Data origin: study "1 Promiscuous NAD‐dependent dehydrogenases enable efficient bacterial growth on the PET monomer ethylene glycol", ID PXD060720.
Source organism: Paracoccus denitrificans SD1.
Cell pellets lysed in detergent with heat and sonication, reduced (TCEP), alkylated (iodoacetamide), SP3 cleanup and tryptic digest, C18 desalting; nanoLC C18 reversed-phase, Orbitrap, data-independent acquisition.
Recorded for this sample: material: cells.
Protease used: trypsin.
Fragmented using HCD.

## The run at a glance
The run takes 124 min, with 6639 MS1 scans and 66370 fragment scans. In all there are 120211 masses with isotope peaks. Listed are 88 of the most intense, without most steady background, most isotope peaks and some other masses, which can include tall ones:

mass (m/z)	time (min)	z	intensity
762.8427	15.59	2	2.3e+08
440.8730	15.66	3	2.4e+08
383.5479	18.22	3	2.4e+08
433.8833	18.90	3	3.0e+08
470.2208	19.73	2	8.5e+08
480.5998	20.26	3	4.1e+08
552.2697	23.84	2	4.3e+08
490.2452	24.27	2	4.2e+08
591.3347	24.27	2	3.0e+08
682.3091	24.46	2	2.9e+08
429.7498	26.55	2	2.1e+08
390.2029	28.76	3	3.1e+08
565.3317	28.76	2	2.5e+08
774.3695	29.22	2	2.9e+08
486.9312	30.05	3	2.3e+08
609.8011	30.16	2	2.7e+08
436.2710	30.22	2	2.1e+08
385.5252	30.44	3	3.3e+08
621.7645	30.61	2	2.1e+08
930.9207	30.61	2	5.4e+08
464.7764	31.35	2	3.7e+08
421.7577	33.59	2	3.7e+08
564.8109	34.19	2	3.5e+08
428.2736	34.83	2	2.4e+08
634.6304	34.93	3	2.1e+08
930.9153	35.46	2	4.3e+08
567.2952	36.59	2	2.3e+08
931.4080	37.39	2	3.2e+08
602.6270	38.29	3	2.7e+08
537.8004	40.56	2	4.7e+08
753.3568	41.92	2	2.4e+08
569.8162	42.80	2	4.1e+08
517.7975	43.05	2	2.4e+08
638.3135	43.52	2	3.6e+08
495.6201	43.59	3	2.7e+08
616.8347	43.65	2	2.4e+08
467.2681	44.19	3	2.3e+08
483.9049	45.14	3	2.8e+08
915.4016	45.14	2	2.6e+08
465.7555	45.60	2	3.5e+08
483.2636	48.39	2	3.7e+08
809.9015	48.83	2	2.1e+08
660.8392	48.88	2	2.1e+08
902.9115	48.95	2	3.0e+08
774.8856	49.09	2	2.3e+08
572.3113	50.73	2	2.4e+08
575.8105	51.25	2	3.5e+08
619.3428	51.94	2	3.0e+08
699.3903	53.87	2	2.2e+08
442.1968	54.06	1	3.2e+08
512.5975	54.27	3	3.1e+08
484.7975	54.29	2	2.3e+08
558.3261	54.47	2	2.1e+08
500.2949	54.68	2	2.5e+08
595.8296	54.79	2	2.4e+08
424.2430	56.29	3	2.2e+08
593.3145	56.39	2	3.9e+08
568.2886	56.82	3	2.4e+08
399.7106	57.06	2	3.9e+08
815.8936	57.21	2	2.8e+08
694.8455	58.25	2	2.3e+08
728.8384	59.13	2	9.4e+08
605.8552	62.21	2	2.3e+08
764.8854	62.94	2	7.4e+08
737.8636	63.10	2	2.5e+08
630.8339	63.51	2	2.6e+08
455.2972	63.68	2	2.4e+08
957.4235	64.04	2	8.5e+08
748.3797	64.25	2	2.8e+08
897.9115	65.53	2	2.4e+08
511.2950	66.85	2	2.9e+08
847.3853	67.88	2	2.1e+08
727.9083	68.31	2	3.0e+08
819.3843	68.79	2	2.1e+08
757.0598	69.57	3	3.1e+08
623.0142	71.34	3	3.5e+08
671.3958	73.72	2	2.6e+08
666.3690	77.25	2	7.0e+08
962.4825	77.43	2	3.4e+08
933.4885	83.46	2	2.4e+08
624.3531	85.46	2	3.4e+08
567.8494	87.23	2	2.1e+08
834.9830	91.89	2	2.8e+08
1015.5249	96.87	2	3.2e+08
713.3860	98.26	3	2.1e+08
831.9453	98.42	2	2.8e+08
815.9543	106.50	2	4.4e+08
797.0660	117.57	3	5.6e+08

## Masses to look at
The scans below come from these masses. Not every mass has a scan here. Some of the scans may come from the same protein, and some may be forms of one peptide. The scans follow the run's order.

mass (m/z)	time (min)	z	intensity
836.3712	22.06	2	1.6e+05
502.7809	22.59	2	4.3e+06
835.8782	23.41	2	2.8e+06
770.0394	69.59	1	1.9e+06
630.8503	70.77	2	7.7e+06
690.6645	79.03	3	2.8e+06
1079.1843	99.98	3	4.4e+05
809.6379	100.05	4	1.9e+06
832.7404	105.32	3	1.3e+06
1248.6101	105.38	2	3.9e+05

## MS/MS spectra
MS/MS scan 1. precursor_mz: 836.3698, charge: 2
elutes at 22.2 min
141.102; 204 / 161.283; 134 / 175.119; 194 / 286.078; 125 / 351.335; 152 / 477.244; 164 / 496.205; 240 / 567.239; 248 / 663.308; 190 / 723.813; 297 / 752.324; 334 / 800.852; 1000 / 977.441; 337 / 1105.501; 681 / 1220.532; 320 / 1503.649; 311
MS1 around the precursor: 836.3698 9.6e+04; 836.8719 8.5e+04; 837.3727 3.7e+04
Sequence: APGPEN[+0.9840]QWQGENTSR, 99%
Protein: Extracellular solute-binding protein, family 5 (Pden_0608, A1AZM6)
Explained peaks:
175.12 → y1
477.24 → y4
663.31 → y6
977.44 → y8
1105.50 → y9
1220.53 → y10
723.81 → y12(2+)
1503.65 → y13
752.32 → y13(2+)
800.85 → y14(2+)
567.24 → b6
141.10 → a2
496.21 → internal PGPEN[+0.9840]

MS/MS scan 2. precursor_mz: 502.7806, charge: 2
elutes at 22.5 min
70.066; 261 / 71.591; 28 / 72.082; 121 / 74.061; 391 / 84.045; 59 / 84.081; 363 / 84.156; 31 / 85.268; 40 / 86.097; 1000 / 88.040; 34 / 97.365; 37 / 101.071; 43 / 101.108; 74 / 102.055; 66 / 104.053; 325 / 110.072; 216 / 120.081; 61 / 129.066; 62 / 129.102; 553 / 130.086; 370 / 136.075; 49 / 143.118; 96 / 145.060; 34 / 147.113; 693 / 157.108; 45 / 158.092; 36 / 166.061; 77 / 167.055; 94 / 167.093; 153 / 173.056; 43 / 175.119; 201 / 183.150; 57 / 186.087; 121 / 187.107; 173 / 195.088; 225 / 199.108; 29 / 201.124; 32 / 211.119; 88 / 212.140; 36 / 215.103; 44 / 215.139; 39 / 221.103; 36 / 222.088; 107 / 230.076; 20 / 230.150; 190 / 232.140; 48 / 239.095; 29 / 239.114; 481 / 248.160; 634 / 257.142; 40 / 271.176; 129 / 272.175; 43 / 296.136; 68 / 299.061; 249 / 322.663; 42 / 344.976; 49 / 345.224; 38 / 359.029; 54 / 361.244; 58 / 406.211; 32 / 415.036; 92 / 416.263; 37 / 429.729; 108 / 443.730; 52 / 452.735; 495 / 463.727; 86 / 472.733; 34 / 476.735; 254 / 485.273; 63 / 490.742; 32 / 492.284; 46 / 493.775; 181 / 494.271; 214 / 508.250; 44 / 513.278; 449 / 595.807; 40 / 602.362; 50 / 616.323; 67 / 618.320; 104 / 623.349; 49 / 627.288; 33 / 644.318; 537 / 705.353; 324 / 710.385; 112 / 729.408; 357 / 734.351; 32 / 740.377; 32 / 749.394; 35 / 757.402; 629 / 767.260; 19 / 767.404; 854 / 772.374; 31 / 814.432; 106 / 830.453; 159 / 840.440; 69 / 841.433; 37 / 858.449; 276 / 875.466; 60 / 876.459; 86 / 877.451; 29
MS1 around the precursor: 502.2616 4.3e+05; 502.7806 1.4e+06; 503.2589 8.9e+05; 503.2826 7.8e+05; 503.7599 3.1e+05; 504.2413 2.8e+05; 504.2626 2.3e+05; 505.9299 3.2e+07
Sequence: RLNEMLTK, 99%
Protein: Extracellular solute-binding protein, family 5 (Pden_0608, A1AZM6)
Explained peaks:
147.11 → y1
248.16 → y2
361.24 → y3
492.28 → y4
513.28 → b4
257.14 → b4(2+)
644.32 → b5
322.66 → b5(2+)
757.40 → b6
858.45 → b7
429.73 → b7(2+)
129.10 → y1-18
130.09 → y1-17
230.15 → y2-18
627.29 → b5-17
740.38 → b6-17
840.44 → b7-18
616.32 → a5
729.41 → a6
830.45 → a7
493.78 → parent-18(2+)
494.27 → parent-17(2+)
215.14 → internal LT
74.06 → imm. T
84.05 → imm. E-18
84.08 → imm. K-17
86.10 → imm. L/I
101.11 → imm. K
102.06 → imm. E
104.05 → imm. M
Another precursor seems to contribute: THGSSLFTR (2+), giving y1 175.12, b2 239.11, b3 296.14, y5 623.35, y6 710.39, y7 767.40

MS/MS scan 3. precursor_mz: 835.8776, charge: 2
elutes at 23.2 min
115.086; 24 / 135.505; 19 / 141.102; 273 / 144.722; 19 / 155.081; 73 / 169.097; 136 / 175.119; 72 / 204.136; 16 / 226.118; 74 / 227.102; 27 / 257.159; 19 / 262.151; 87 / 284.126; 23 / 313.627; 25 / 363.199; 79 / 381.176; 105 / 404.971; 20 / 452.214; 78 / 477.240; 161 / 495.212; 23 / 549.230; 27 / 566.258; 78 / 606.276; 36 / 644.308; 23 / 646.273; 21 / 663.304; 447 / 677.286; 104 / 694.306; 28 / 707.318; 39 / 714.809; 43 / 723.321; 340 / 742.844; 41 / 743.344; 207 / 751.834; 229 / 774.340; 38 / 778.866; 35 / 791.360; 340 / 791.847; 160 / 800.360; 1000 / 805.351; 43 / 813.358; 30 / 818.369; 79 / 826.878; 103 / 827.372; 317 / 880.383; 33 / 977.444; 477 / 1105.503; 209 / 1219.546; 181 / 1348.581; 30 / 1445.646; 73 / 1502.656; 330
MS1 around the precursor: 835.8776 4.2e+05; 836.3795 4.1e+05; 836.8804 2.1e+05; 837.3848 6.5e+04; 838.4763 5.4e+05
Relative to scan 1, this peptide measures about 0.98 Da lighter. Shared peaks include scan 1's y1, y4, y6, y8 and y9. Moved by the same mass, divided by the ion's charge: that scan's b6 to 566.26, y10 to 1219.55, y12(2+) to 723.32, y13 to 1502.66, y13(2+) to 751.83.
Sequence: APGPENQWQGENTSR, 99%
Protein: Extracellular solute-binding protein, family 5 (Pden_0608, A1AZM6)
Explained peaks:
175.12 → y1
262.15 → y2
363.20 → y3
477.24 → y4
606.28 → y5
663.30 → y6
791.36 → y7
977.44 → y8
1105.50 → y9
1219.55 → y10
1348.58 → y11
1445.65 → y12
723.32 → y12(2+)
1502.66 → y13
751.83 → y13(2+)
800.36 → y14(2+)
169.10 → b2
226.12 → b3
452.21 → b5
566.26 → b6
694.31 → b7
880.38 → b8
646.27 → y6-17
774.34 → y7-17
714.81 → y12-17(2+)
791.85 → y14-17(2+)
549.23 → b6-17
677.29 → b7-17
141.10 → a2
826.88 → parent-18(2+)
827.37 → parent-17(2+)
155.08 → internal PG
227.10 → internal PE
284.13 → internal GPE
381.18 → internal PGPE

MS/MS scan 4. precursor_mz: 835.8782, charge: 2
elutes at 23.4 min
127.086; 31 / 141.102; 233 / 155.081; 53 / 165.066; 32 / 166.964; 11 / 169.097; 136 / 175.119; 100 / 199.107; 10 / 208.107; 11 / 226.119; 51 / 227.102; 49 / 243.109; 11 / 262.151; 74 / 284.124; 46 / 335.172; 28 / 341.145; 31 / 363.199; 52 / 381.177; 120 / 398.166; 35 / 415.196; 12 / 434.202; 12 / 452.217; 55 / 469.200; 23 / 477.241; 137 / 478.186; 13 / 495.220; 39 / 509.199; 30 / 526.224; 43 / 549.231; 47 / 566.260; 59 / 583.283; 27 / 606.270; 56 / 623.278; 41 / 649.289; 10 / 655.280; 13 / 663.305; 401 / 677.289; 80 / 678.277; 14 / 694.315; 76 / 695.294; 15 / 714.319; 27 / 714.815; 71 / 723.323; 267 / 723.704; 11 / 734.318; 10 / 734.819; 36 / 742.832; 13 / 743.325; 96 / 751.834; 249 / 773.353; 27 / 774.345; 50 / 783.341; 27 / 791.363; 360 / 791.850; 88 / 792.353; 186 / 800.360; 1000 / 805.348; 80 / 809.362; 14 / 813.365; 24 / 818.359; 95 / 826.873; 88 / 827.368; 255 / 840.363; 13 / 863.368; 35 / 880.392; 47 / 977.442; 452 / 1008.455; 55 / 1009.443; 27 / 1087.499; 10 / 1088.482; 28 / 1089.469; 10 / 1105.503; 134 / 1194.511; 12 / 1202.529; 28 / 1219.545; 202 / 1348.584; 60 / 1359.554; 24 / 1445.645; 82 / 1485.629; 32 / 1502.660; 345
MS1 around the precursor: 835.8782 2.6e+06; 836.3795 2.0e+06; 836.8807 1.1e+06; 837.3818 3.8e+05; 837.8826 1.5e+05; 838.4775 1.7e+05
Same precursor as scan 3 and at about the same time. Recurring here: scan 3's y9, y10, y11, y12, y12(2+), y13, y13(2+) and y14(2+).
Sequence: APGPENQWQGENTSR, 99%
Protein: Extracellular solute-binding protein, family 5 (Pden_0608, A1AZM6)
Explained peaks:
175.12 → y1
262.15 → y2
363.20 → y3
477.24 → y4
663.31 → y6
791.36 → y7
977.44 → y8
1105.50 → y9
1219.55 → y10
1348.58 → y11
1445.65 → y12
723.32 → y12(2+)
1502.66 → y13
751.83 → y13(2+)
800.36 → y14(2+)
169.10 → b2
226.12 → b3
452.22 → b5
566.26 → b6
694.32 → b7
880.39 → b8
1008.46 → b9
1194.51 → b11
773.35 → y7-18
1087.50 → y9-18
1088.48 → y9-17
714.32 → y12-18(2+)
714.82 → y12-17(2+)
1485.63 → y13-17
742.83 → y13-18(2+)
743.33 → y13-17(2+)
791.85 → y14-17(2+)
208.11 → b3-18
434.20 → b5-18
549.23 → b6-17
677.29 → b7-17
863.37 → b8-17
141.10 → a2
826.87 → parent-18(2+)
827.37 → parent-17(2+)
127.09 → internal PG-28
155.08 → internal PG
199.11 → internal PE-28
227.10 → internal PE
243.11 → internal NQ
284.12 → internal GPE
341.15 → internal PEN
381.18 → internal PGPE
398.17 → internal GPEN
469.20 → internal PENQ
495.22 → internal PGPEN
623.28 → internal PGPENQ
655.28 → internal PENQW
783.34 → internal PENQWQ

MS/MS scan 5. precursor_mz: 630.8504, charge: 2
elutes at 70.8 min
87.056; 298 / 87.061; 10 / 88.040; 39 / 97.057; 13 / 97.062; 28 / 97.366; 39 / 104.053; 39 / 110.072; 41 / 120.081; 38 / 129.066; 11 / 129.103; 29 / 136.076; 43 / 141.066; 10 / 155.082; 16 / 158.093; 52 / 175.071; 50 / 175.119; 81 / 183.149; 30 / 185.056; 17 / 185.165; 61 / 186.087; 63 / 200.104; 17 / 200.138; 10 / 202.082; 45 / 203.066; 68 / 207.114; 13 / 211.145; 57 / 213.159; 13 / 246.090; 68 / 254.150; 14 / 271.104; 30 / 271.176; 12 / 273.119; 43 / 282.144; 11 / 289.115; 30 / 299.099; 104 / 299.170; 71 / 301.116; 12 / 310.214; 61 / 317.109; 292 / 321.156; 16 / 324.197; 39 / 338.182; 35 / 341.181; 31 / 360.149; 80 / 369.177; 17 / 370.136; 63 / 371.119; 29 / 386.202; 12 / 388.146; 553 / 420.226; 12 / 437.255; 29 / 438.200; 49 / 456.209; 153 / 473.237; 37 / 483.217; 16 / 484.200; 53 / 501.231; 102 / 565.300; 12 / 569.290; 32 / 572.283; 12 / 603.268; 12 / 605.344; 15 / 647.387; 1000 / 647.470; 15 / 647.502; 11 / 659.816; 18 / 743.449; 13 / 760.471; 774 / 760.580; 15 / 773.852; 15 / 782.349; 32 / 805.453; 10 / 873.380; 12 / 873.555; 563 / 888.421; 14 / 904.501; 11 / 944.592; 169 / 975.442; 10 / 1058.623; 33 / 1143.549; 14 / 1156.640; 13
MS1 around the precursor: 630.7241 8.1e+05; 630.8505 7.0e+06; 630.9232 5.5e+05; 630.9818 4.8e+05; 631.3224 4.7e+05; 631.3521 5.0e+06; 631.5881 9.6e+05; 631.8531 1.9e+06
Sequence: DSNAIIPLVYR, 99%
Protein: Extracellular solute-binding protein, family 5 (Pden_0608, A1AZM6)
Explained peaks:
175.12 → y1
338.18 → y2
437.26 → y3
647.39 → y5
324.20 → y5(2+)
760.47 → y6
873.56 → y7
944.59 → y8
203.07 → b2
317.11 → b3
388.15 → b4
501.23 → b5
158.09 → y1-17
321.16 → y2-17
420.23 → y3-17
743.45 → y6-17
185.06 → b2-18
299.10 → b3-18
370.14 → b4-18
371.12 → b4-17
483.22 → b5-18
484.20 → b5-17
88.04 → a1
175.07 → a2
289.12 → a3
360.15 → a4
473.24 → a5
183.15 → internal IP-28
185.17 → internal LV-28
186.09 → internal NA
202.08 → internal SN
211.15 → internal IP
213.16 → internal LV
273.12 → internal SNA
299.17 → internal NAI
310.21 → internal PLV
386.20 → internal SNAI
87.06 → imm. N
136.08 → imm. Y

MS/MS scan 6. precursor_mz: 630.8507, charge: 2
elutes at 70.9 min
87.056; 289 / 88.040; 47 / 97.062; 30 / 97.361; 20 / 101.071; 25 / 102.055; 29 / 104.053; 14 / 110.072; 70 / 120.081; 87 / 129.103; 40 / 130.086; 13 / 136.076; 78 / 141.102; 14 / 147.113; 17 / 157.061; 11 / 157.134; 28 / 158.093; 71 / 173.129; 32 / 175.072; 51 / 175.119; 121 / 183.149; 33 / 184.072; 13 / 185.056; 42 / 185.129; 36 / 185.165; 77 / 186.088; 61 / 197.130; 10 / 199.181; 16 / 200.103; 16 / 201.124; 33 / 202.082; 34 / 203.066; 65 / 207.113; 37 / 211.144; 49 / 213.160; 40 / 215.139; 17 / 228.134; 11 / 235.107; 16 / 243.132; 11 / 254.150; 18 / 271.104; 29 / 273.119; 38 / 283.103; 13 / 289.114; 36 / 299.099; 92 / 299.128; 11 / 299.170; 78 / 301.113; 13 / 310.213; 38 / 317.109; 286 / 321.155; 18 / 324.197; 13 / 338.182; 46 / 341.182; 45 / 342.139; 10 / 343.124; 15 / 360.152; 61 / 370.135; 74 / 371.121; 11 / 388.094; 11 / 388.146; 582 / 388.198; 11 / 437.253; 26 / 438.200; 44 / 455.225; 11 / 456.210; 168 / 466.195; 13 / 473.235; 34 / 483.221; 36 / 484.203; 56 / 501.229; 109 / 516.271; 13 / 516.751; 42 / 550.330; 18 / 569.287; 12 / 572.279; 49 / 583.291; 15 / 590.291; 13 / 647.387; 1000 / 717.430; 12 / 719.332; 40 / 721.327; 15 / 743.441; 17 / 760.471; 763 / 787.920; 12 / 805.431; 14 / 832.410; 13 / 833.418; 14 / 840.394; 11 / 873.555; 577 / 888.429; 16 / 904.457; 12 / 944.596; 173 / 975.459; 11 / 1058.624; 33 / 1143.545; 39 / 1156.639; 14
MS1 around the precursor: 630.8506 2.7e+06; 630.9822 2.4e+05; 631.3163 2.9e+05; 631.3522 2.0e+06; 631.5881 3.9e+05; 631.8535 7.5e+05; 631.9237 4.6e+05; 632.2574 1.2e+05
The same precursor as scan 5 and at about the same time. The peaks in common include scan 5's y1, y2, y3, y5, y5(2+), y6, y7 and y8.
Sequence: DSNAIIPLVYR, 99%
Protein: Extracellular solute-binding protein, family 5 (Pden_0608, A1AZM6)
Explained peaks:
175.12 → y1
338.18 → y2
437.25 → y3
550.33 → y4
647.39 → y5
324.20 → y5(2+)
760.47 → y6
873.56 → y7
944.60 → y8
203.07 → b2
317.11 → b3
388.15 → b4
501.23 → b5
158.09 → y1-17
321.16 → y2-17
743.44 → y6-17
185.06 → b2-18
299.10 → b3-18
370.14 → b4-18
371.12 → b4-17
483.22 → b5-18
484.20 → b5-17
88.04 → a1
175.07 → a2
289.11 → a3
360.15 → a4
473.24 → a5
157.13 → internal AI-28
183.15 → internal IP-28
184.07 → internal SN-18
185.13 → internal AI
185.17 → internal LV-28
186.09 → internal NA
202.08 → internal SN
211.14 → internal IP
213.16 → internal LV
273.12 → internal SNA
299.17 → internal NAI
310.21 → internal PLV
87.06 → imm. N
136.08 → imm. Y

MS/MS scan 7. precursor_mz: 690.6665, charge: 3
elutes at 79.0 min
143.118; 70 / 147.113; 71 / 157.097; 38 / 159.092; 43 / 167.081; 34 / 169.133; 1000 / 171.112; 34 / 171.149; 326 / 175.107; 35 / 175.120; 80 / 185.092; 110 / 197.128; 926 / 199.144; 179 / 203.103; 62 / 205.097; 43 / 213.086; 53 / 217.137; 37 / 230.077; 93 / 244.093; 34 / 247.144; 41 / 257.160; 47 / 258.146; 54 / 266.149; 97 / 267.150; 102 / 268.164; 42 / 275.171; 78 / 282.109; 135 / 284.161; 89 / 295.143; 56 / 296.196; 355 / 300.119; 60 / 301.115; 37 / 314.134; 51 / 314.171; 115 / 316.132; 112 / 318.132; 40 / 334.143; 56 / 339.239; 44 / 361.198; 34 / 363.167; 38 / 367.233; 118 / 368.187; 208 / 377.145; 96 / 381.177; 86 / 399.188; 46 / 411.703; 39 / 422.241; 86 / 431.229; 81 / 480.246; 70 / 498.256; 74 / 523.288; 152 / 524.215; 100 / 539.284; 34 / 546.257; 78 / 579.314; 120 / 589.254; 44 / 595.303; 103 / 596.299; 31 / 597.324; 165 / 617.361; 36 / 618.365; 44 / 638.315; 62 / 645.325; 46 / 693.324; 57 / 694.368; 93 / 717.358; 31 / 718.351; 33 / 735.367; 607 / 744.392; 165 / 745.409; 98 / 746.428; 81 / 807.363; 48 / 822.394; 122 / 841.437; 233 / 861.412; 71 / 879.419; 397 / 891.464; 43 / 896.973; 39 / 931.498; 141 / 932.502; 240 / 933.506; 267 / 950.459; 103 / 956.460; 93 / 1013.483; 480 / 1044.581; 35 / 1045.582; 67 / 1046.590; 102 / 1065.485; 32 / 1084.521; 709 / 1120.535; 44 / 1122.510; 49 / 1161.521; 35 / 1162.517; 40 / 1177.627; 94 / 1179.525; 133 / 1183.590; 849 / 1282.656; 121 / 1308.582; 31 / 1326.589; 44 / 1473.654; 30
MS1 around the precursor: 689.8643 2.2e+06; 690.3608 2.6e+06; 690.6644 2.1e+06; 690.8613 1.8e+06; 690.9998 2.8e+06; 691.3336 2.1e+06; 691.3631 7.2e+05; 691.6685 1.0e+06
Sequence: VVDPSVFFGGDAGSPDTFQK, 99%
Protein: Extracellular solute-binding protein, family 5 (Pden_0608, A1AZM6)
Explained peaks:
147.11 → y1
275.17 → y2
422.24 → y3
523.29 → y4
638.32 → y5
735.37 → y6
368.19 → y6(2+)
822.39 → y7
411.70 → y7(2+)
879.42 → y8
950.46 → y9
1065.49 → y10
1122.51 → y11
1179.53 → y12
1326.59 → y13
1473.65 → y14
199.14 → b2
314.17 → b3
498.26 → b5
597.32 → b6
744.39 → b7
891.46 → b8
1120.54 → b11
257.16 → y2-18
258.15 → y2-17
717.36 → y6-18
861.41 → y8-18
1161.52 → y12-18
1308.58 → y13-18
480.25 → b5-18
579.31 → b6-18
171.15 → a2
230.08 → internal GGD
244.09 → internal GDA
266.15 → internal PSV-18
282.11 → internal DPS-18
284.16 → internal PSV
300.12 → internal DPS
301.12 → internal GGDA
314.13 → internal PDT
377.15 → internal FGGD
399.19 → internal VDPS
431.23 → internal PSVF
1162.52 → y12-18 M+1
Another precursor seems to contribute: TTMIWQTDILR (2+), giving y1 175.12, b2 203.10, b3 334.14, y5 617.36, y7 931.50, y8 1044.58

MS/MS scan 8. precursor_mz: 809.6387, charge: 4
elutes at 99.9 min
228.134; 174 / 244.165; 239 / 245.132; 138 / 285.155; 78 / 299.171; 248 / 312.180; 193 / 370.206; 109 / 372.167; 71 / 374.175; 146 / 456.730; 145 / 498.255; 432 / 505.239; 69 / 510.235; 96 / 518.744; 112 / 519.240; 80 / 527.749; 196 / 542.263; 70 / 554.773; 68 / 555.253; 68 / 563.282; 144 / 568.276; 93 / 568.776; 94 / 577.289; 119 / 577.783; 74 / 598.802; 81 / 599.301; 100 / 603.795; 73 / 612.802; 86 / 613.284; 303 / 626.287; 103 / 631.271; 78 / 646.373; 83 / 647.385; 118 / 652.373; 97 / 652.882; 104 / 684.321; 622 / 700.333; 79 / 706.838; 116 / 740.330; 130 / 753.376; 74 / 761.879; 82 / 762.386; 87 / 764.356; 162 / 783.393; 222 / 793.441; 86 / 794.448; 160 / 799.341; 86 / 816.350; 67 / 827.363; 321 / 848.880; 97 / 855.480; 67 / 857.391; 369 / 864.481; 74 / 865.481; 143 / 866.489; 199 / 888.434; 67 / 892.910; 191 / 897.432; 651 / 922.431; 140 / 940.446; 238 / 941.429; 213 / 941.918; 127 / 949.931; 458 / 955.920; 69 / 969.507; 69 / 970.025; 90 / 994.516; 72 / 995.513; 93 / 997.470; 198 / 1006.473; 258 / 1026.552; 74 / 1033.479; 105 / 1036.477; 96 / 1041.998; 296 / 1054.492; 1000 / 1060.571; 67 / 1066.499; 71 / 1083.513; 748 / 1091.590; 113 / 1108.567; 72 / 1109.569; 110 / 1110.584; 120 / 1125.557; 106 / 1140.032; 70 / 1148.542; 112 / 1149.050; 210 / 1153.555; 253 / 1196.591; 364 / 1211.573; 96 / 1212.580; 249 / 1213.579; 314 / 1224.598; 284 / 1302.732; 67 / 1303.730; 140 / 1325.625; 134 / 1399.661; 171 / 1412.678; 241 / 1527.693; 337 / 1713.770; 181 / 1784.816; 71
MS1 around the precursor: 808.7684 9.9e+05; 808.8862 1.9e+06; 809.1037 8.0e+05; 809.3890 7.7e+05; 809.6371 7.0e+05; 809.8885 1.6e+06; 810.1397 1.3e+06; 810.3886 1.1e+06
Sequence: GTTSAHANSLGGVALNAWDSELWNVADWHR, 99%
Protein: Extracellular solute-binding protein, family 5 (Pden_0608, A1AZM6)
Explained peaks:
312.18 → y2
498.26 → y3
613.28 → y4
684.32 → y5
783.39 → y6
897.43 → y7
1083.51 → y8
542.26 → y8(2+)
1196.59 → y9
598.80 → y9(2+)
1325.63 → y10
1412.68 → y11
706.84 → y11(2+)
1527.69 → y12
764.36 → y12(2+)
1713.77 → y13
857.39 → y13(2+)
1784.82 → y14
892.91 → y14(2+)
949.93 → y15(2+)
1006.47 → y16(2+)
1042.00 → y17(2+)
1148.54 → y20(2+)
555.25 → b6
626.29 → b7
740.33 → b8
827.36 → b9
940.45 → b10
997.47 → b11
1054.49 → b12
527.75 → b12(2+)
1153.56 → b13
577.29 → b13(2+)
1224.60 → b14
612.80 → b14(2+)
761.88 → b17(2+)
848.88 → y13-17(2+)
941.43 → y15-17(2+)
1033.48 → y17-17(2+)
1140.03 → y20-17(2+)
922.43 → b10-18
1036.48 → b12-18
518.74 → b12-18(2+)
519.24 → b12-17(2+)
568.28 → b13-18(2+)
568.78 → b13-17(2+)
603.80 → b14-18(2+)
753.38 → b17-17(2+)
1125.56 → a13
228.13 → internal LN
285.16 → internal NVA
299.17 → internal ALN
370.21 → internal ALNA
372.17 → internal NAW
599.30 → y9(2+) M+1
762.39 → b17(2+) M+1
1149.05 → y20(2+) M+1

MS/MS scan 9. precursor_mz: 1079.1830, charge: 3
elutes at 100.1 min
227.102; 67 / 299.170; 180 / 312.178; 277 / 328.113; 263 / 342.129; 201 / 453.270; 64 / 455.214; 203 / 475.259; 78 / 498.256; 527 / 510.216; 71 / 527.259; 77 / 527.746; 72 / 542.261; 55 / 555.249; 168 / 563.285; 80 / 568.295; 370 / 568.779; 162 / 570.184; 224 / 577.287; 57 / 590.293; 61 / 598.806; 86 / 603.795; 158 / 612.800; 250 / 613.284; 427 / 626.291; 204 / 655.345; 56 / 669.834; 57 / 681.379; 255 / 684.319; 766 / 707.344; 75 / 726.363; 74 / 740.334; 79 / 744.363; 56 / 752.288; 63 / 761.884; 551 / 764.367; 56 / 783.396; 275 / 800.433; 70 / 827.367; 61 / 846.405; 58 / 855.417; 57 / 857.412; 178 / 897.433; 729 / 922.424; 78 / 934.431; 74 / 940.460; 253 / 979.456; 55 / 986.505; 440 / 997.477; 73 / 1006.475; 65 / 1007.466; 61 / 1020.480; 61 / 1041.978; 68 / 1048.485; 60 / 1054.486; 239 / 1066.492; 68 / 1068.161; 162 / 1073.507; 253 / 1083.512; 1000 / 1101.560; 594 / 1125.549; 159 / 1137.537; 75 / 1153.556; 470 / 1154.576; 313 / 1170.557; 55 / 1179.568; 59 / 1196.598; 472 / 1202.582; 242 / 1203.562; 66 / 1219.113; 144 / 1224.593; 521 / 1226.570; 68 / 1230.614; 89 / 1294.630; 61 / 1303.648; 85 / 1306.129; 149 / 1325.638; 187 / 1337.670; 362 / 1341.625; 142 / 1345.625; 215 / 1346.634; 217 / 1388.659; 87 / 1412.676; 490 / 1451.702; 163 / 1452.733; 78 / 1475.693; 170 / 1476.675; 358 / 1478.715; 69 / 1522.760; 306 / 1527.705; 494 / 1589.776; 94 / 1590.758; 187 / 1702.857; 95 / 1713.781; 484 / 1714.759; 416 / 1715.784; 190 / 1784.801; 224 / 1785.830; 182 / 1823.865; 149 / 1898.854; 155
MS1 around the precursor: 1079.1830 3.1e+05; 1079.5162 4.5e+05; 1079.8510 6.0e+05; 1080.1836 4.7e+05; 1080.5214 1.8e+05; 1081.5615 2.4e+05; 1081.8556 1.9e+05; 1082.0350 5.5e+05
Same neutral mass as scan 8, in a different charge state and at about the same time. Recurring here: that scan's y10, y11, y12, y12(2+), y13, y14, y16(2+) and y17(2+).
Sequence: GTTSAHANSLGGVALNAWDSELWNVADWHR, 99%
Protein: Extracellular solute-binding protein, family 5 (Pden_0608, A1AZM6)
Explained peaks:
312.18 → y2
498.26 → y3
613.28 → y4
684.32 → y5
783.40 → y6
897.43 → y7
1083.51 → y8
542.26 → y8(2+)
1196.60 → y9
598.81 → y9(2+)
1325.64 → y10
1412.68 → y11
1527.71 → y12
764.37 → y12(2+)
1713.78 → y13
1784.80 → y14
1898.85 → y15
1006.48 → y16(2+)
1041.98 → y17(2+)
1589.78 → y29(2+)
555.25 → b6
626.29 → b7
740.33 → b8
827.37 → b9
940.46 → b10
997.48 → b11
1054.49 → b12
527.75 → b12(2+)
1153.56 → b13
577.29 → b13(2+)
1224.59 → b14
612.80 → b14(2+)
1337.67 → b15
1451.70 → b16
726.36 → b16(2+)
1522.76 → b17
761.88 → b17(2+)
1823.87 → b19
1020.48 → b21(2+)
1066.49 → y8-17
1179.57 → y9-17
590.29 → y9-17(2+)
922.42 → b10-18
979.46 → b11-18
568.78 → b13-17(2+)
603.80 → b14-18(2+)
846.41 → b18-17(2+)
527.26 → a6
1073.51 → parent-17(3+)
299.17 → internal ALN

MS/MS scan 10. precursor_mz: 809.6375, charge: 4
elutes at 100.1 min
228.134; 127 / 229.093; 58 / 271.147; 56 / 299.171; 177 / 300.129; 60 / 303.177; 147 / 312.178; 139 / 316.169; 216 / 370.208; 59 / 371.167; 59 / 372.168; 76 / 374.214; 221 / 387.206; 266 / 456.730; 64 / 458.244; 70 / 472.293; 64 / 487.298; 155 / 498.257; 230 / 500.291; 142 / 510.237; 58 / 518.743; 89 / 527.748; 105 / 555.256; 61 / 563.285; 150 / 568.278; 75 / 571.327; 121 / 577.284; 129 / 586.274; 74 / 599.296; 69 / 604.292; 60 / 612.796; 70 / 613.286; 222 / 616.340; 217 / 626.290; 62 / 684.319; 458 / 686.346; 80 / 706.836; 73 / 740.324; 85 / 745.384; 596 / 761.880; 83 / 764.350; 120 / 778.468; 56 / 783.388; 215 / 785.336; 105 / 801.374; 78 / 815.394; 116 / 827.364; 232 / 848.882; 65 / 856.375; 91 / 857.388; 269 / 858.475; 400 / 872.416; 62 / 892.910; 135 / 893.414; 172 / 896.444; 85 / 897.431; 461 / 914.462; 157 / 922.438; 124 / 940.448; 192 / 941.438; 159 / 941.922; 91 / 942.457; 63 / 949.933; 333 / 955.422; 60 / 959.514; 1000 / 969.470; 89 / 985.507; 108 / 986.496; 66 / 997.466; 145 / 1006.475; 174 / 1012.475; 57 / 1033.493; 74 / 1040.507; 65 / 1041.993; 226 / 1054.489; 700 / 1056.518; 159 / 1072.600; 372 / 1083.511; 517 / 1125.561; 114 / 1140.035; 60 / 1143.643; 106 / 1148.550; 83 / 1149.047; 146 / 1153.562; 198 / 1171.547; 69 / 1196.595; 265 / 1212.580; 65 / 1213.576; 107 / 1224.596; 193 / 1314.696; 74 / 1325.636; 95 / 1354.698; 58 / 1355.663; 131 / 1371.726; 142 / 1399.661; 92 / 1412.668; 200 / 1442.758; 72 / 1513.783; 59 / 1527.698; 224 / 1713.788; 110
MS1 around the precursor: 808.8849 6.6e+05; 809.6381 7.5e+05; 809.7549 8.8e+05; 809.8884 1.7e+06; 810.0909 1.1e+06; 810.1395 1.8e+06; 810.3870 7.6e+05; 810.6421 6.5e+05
Same precursor as scan 8 and at about the same time. Shared peaks include that scan's y12(2+), y13, y13(2+), y14(2+), y15(2+), y16(2+), y17(2+) and y20(2+).
Sequence: GTTSAHANSLGGVALNAWDSELWNVADWHR, 99%
Protein: Extracellular solute-binding protein, family 5 (Pden_0608, A1AZM6)
Explained peaks:
312.18 → y2
498.26 → y3
613.29 → y4
684.32 → y5
783.39 → y6
897.43 → y7
1083.51 → y8
1196.60 → y9
1325.64 → y10
1412.67 → y11
706.84 → y11(2+)
1527.70 → y12
764.35 → y12(2+)
1713.79 → y13
857.39 → y13(2+)
892.91 → y14(2+)
949.93 → y15(2+)
1006.48 → y16(2+)
1041.99 → y17(2+)
1148.55 → y20(2+)
555.26 → b6
626.29 → b7
740.32 → b8
827.36 → b9
940.45 → b10
997.47 → b11
1054.49 → b12
527.75 → b12(2+)
1153.56 → b13
577.28 → b13(2+)
1224.60 → b14
612.80 → b14(2+)
761.88 → b17(2+)
848.88 → y13-17(2+)
1140.04 → y20-17(2+)
922.44 → b10-18
518.74 → b12-18(2+)
568.28 → b13-18(2+)
604.29 → b14-17(2+)
969.47 → a11
1125.56 → a13
228.13 → internal LN
299.17 → internal ALN
370.21 → internal ALNA
372.17 → internal NAW
893.41 → y14(2+) M+1
1149.05 → y20(2+) M+1
Another precursor seems to contribute: ALMALADEVAAGGNALTIEEIAQR (3+), giving y2 303.18, b3 316.17, y3 374.21, b4 387.21, y4 487.30, b5 500.29, b6 571.33, y5 616.34, y6 745.38, b8 815.39, b9 914.46, y8 959.51, b10 985.51, y9 1072.60, y10 1143.64, y12 1314.70, b15 1355.66, y13 1371.73, y14 1442.76

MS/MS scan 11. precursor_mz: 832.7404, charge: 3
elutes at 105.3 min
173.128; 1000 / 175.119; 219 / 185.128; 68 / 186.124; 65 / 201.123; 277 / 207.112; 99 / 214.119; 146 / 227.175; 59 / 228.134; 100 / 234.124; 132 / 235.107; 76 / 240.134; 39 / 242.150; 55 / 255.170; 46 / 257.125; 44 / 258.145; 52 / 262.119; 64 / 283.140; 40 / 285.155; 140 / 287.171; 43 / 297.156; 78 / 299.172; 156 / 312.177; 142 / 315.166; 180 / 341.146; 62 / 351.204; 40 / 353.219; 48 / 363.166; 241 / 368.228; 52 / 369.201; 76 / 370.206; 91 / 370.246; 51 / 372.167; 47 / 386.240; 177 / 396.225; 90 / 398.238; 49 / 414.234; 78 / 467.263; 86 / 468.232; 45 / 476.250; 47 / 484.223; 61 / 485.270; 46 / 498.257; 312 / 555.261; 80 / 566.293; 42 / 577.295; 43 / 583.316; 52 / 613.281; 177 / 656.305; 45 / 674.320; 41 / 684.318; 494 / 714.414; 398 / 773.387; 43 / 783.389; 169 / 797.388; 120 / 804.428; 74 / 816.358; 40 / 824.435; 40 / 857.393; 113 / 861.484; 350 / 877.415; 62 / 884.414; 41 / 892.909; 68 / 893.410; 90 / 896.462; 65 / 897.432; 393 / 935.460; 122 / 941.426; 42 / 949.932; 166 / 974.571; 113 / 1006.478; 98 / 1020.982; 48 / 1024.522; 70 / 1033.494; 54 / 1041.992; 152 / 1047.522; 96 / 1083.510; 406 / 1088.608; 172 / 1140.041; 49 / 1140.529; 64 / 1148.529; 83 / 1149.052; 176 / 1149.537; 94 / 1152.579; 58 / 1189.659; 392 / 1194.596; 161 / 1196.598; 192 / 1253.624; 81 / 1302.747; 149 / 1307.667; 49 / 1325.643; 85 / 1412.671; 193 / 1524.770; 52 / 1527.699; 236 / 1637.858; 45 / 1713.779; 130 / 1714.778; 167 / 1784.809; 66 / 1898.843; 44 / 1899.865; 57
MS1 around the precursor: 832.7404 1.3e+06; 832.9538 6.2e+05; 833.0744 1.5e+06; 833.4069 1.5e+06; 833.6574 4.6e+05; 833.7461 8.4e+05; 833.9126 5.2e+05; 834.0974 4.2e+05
Against scan 10, this peptide measures about 739.32 Da lighter. Shared peaks include scan 10's y11, y12, y13, y13(2+), y14(2+), y15(2+), y16(2+) and y17(2+). Moved by the same mass: scan 10's b10 to 201.12 (b2 here), b11 to 258.15 (b3 here), b12 to 315.17 (b4 here), b13 to 414.23 (b5 here), b14 to 485.27 (b6 here).
Sequence: SLGGVALNAWDSELWNVADWHR, 99%
Protein: Extracellular solute-binding protein, family 5 (Pden_0608, A1AZM6)
Explained peaks:
175.12 → y1
312.18 → y2
498.26 → y3
613.28 → y4
684.32 → y5
783.39 → y6
897.43 → y7
1083.51 → y8
1196.60 → y9
1325.64 → y10
1412.67 → y11
1527.70 → y12
1713.78 → y13
857.39 → y13(2+)
1784.81 → y14
892.91 → y14(2+)
1898.84 → y15
949.93 → y15(2+)
1006.48 → y16(2+)
1041.99 → y17(2+)
201.12 → b2
258.15 → b3
315.17 → b4
414.23 → b5
485.27 → b6
941.43 → y15-17(2+)
1140.04 → y20-17(2+)
240.13 → b3-18
297.16 → b4-18
396.23 → b5-18
467.26 → b6-18
173.13 → a2
287.17 → a4
386.24 → a5
185.13 → internal AL
186.12 → internal NV-28
214.12 → internal NV
228.13 → internal LN
285.16 → internal NVA
299.17 → internal ALN
370.21 → internal ALNA
372.17 → internal NAW
398.24 → internal VALN
893.41 → y14(2+) M+1
1714.78 → y13 M+1

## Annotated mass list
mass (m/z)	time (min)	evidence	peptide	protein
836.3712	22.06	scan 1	APGPEN[+0.9840]QWQGENTSR	Extracellular solute-binding protein, family 5 (A1AZM6)
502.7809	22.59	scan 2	RLNEMLTK	Extracellular solute-binding protein, family 5 (A1AZM6)
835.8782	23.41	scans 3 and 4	APGPENQWQGENTSR	Extracellular solute-binding protein, family 5 (A1AZM6)
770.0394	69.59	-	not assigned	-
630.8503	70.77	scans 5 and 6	DSNAIIPLVYR	Extracellular solute-binding protein, family 5 (A1AZM6)
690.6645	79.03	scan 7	VVDPSVFFGGDAGSPDTFQK	Extracellular solute-binding protein, family 5 (A1AZM6)
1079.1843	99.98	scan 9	GTTSAHANSLGGVALNAWDSELWNVADWHR	Extracellular solute-binding protein, family 5 (A1AZM6)
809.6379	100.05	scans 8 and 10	GTTSAHANSLGGVALNAWDSELWNVADWHR	Extracellular solute-binding protein, family 5 (A1AZM6)
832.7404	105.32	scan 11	SLGGVALNAWDSELWNVADWHR	Extracellular solute-binding protein, family 5 (A1AZM6)
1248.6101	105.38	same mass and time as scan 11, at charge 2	SLGGVALNAWDSELWNVADWHR	Extracellular solute-binding protein, family 5 (A1AZM6)

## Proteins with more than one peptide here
- Scans 1, 2, 3, 4, 5, 6, 7, 8, 9, 10 and 11: 6 peptides of Extracellular solute-binding protein, family 5 (Pden_0608, A1AZM6). These scans cover residues 426-445, 474-488 and 516-564 of its 566 residues.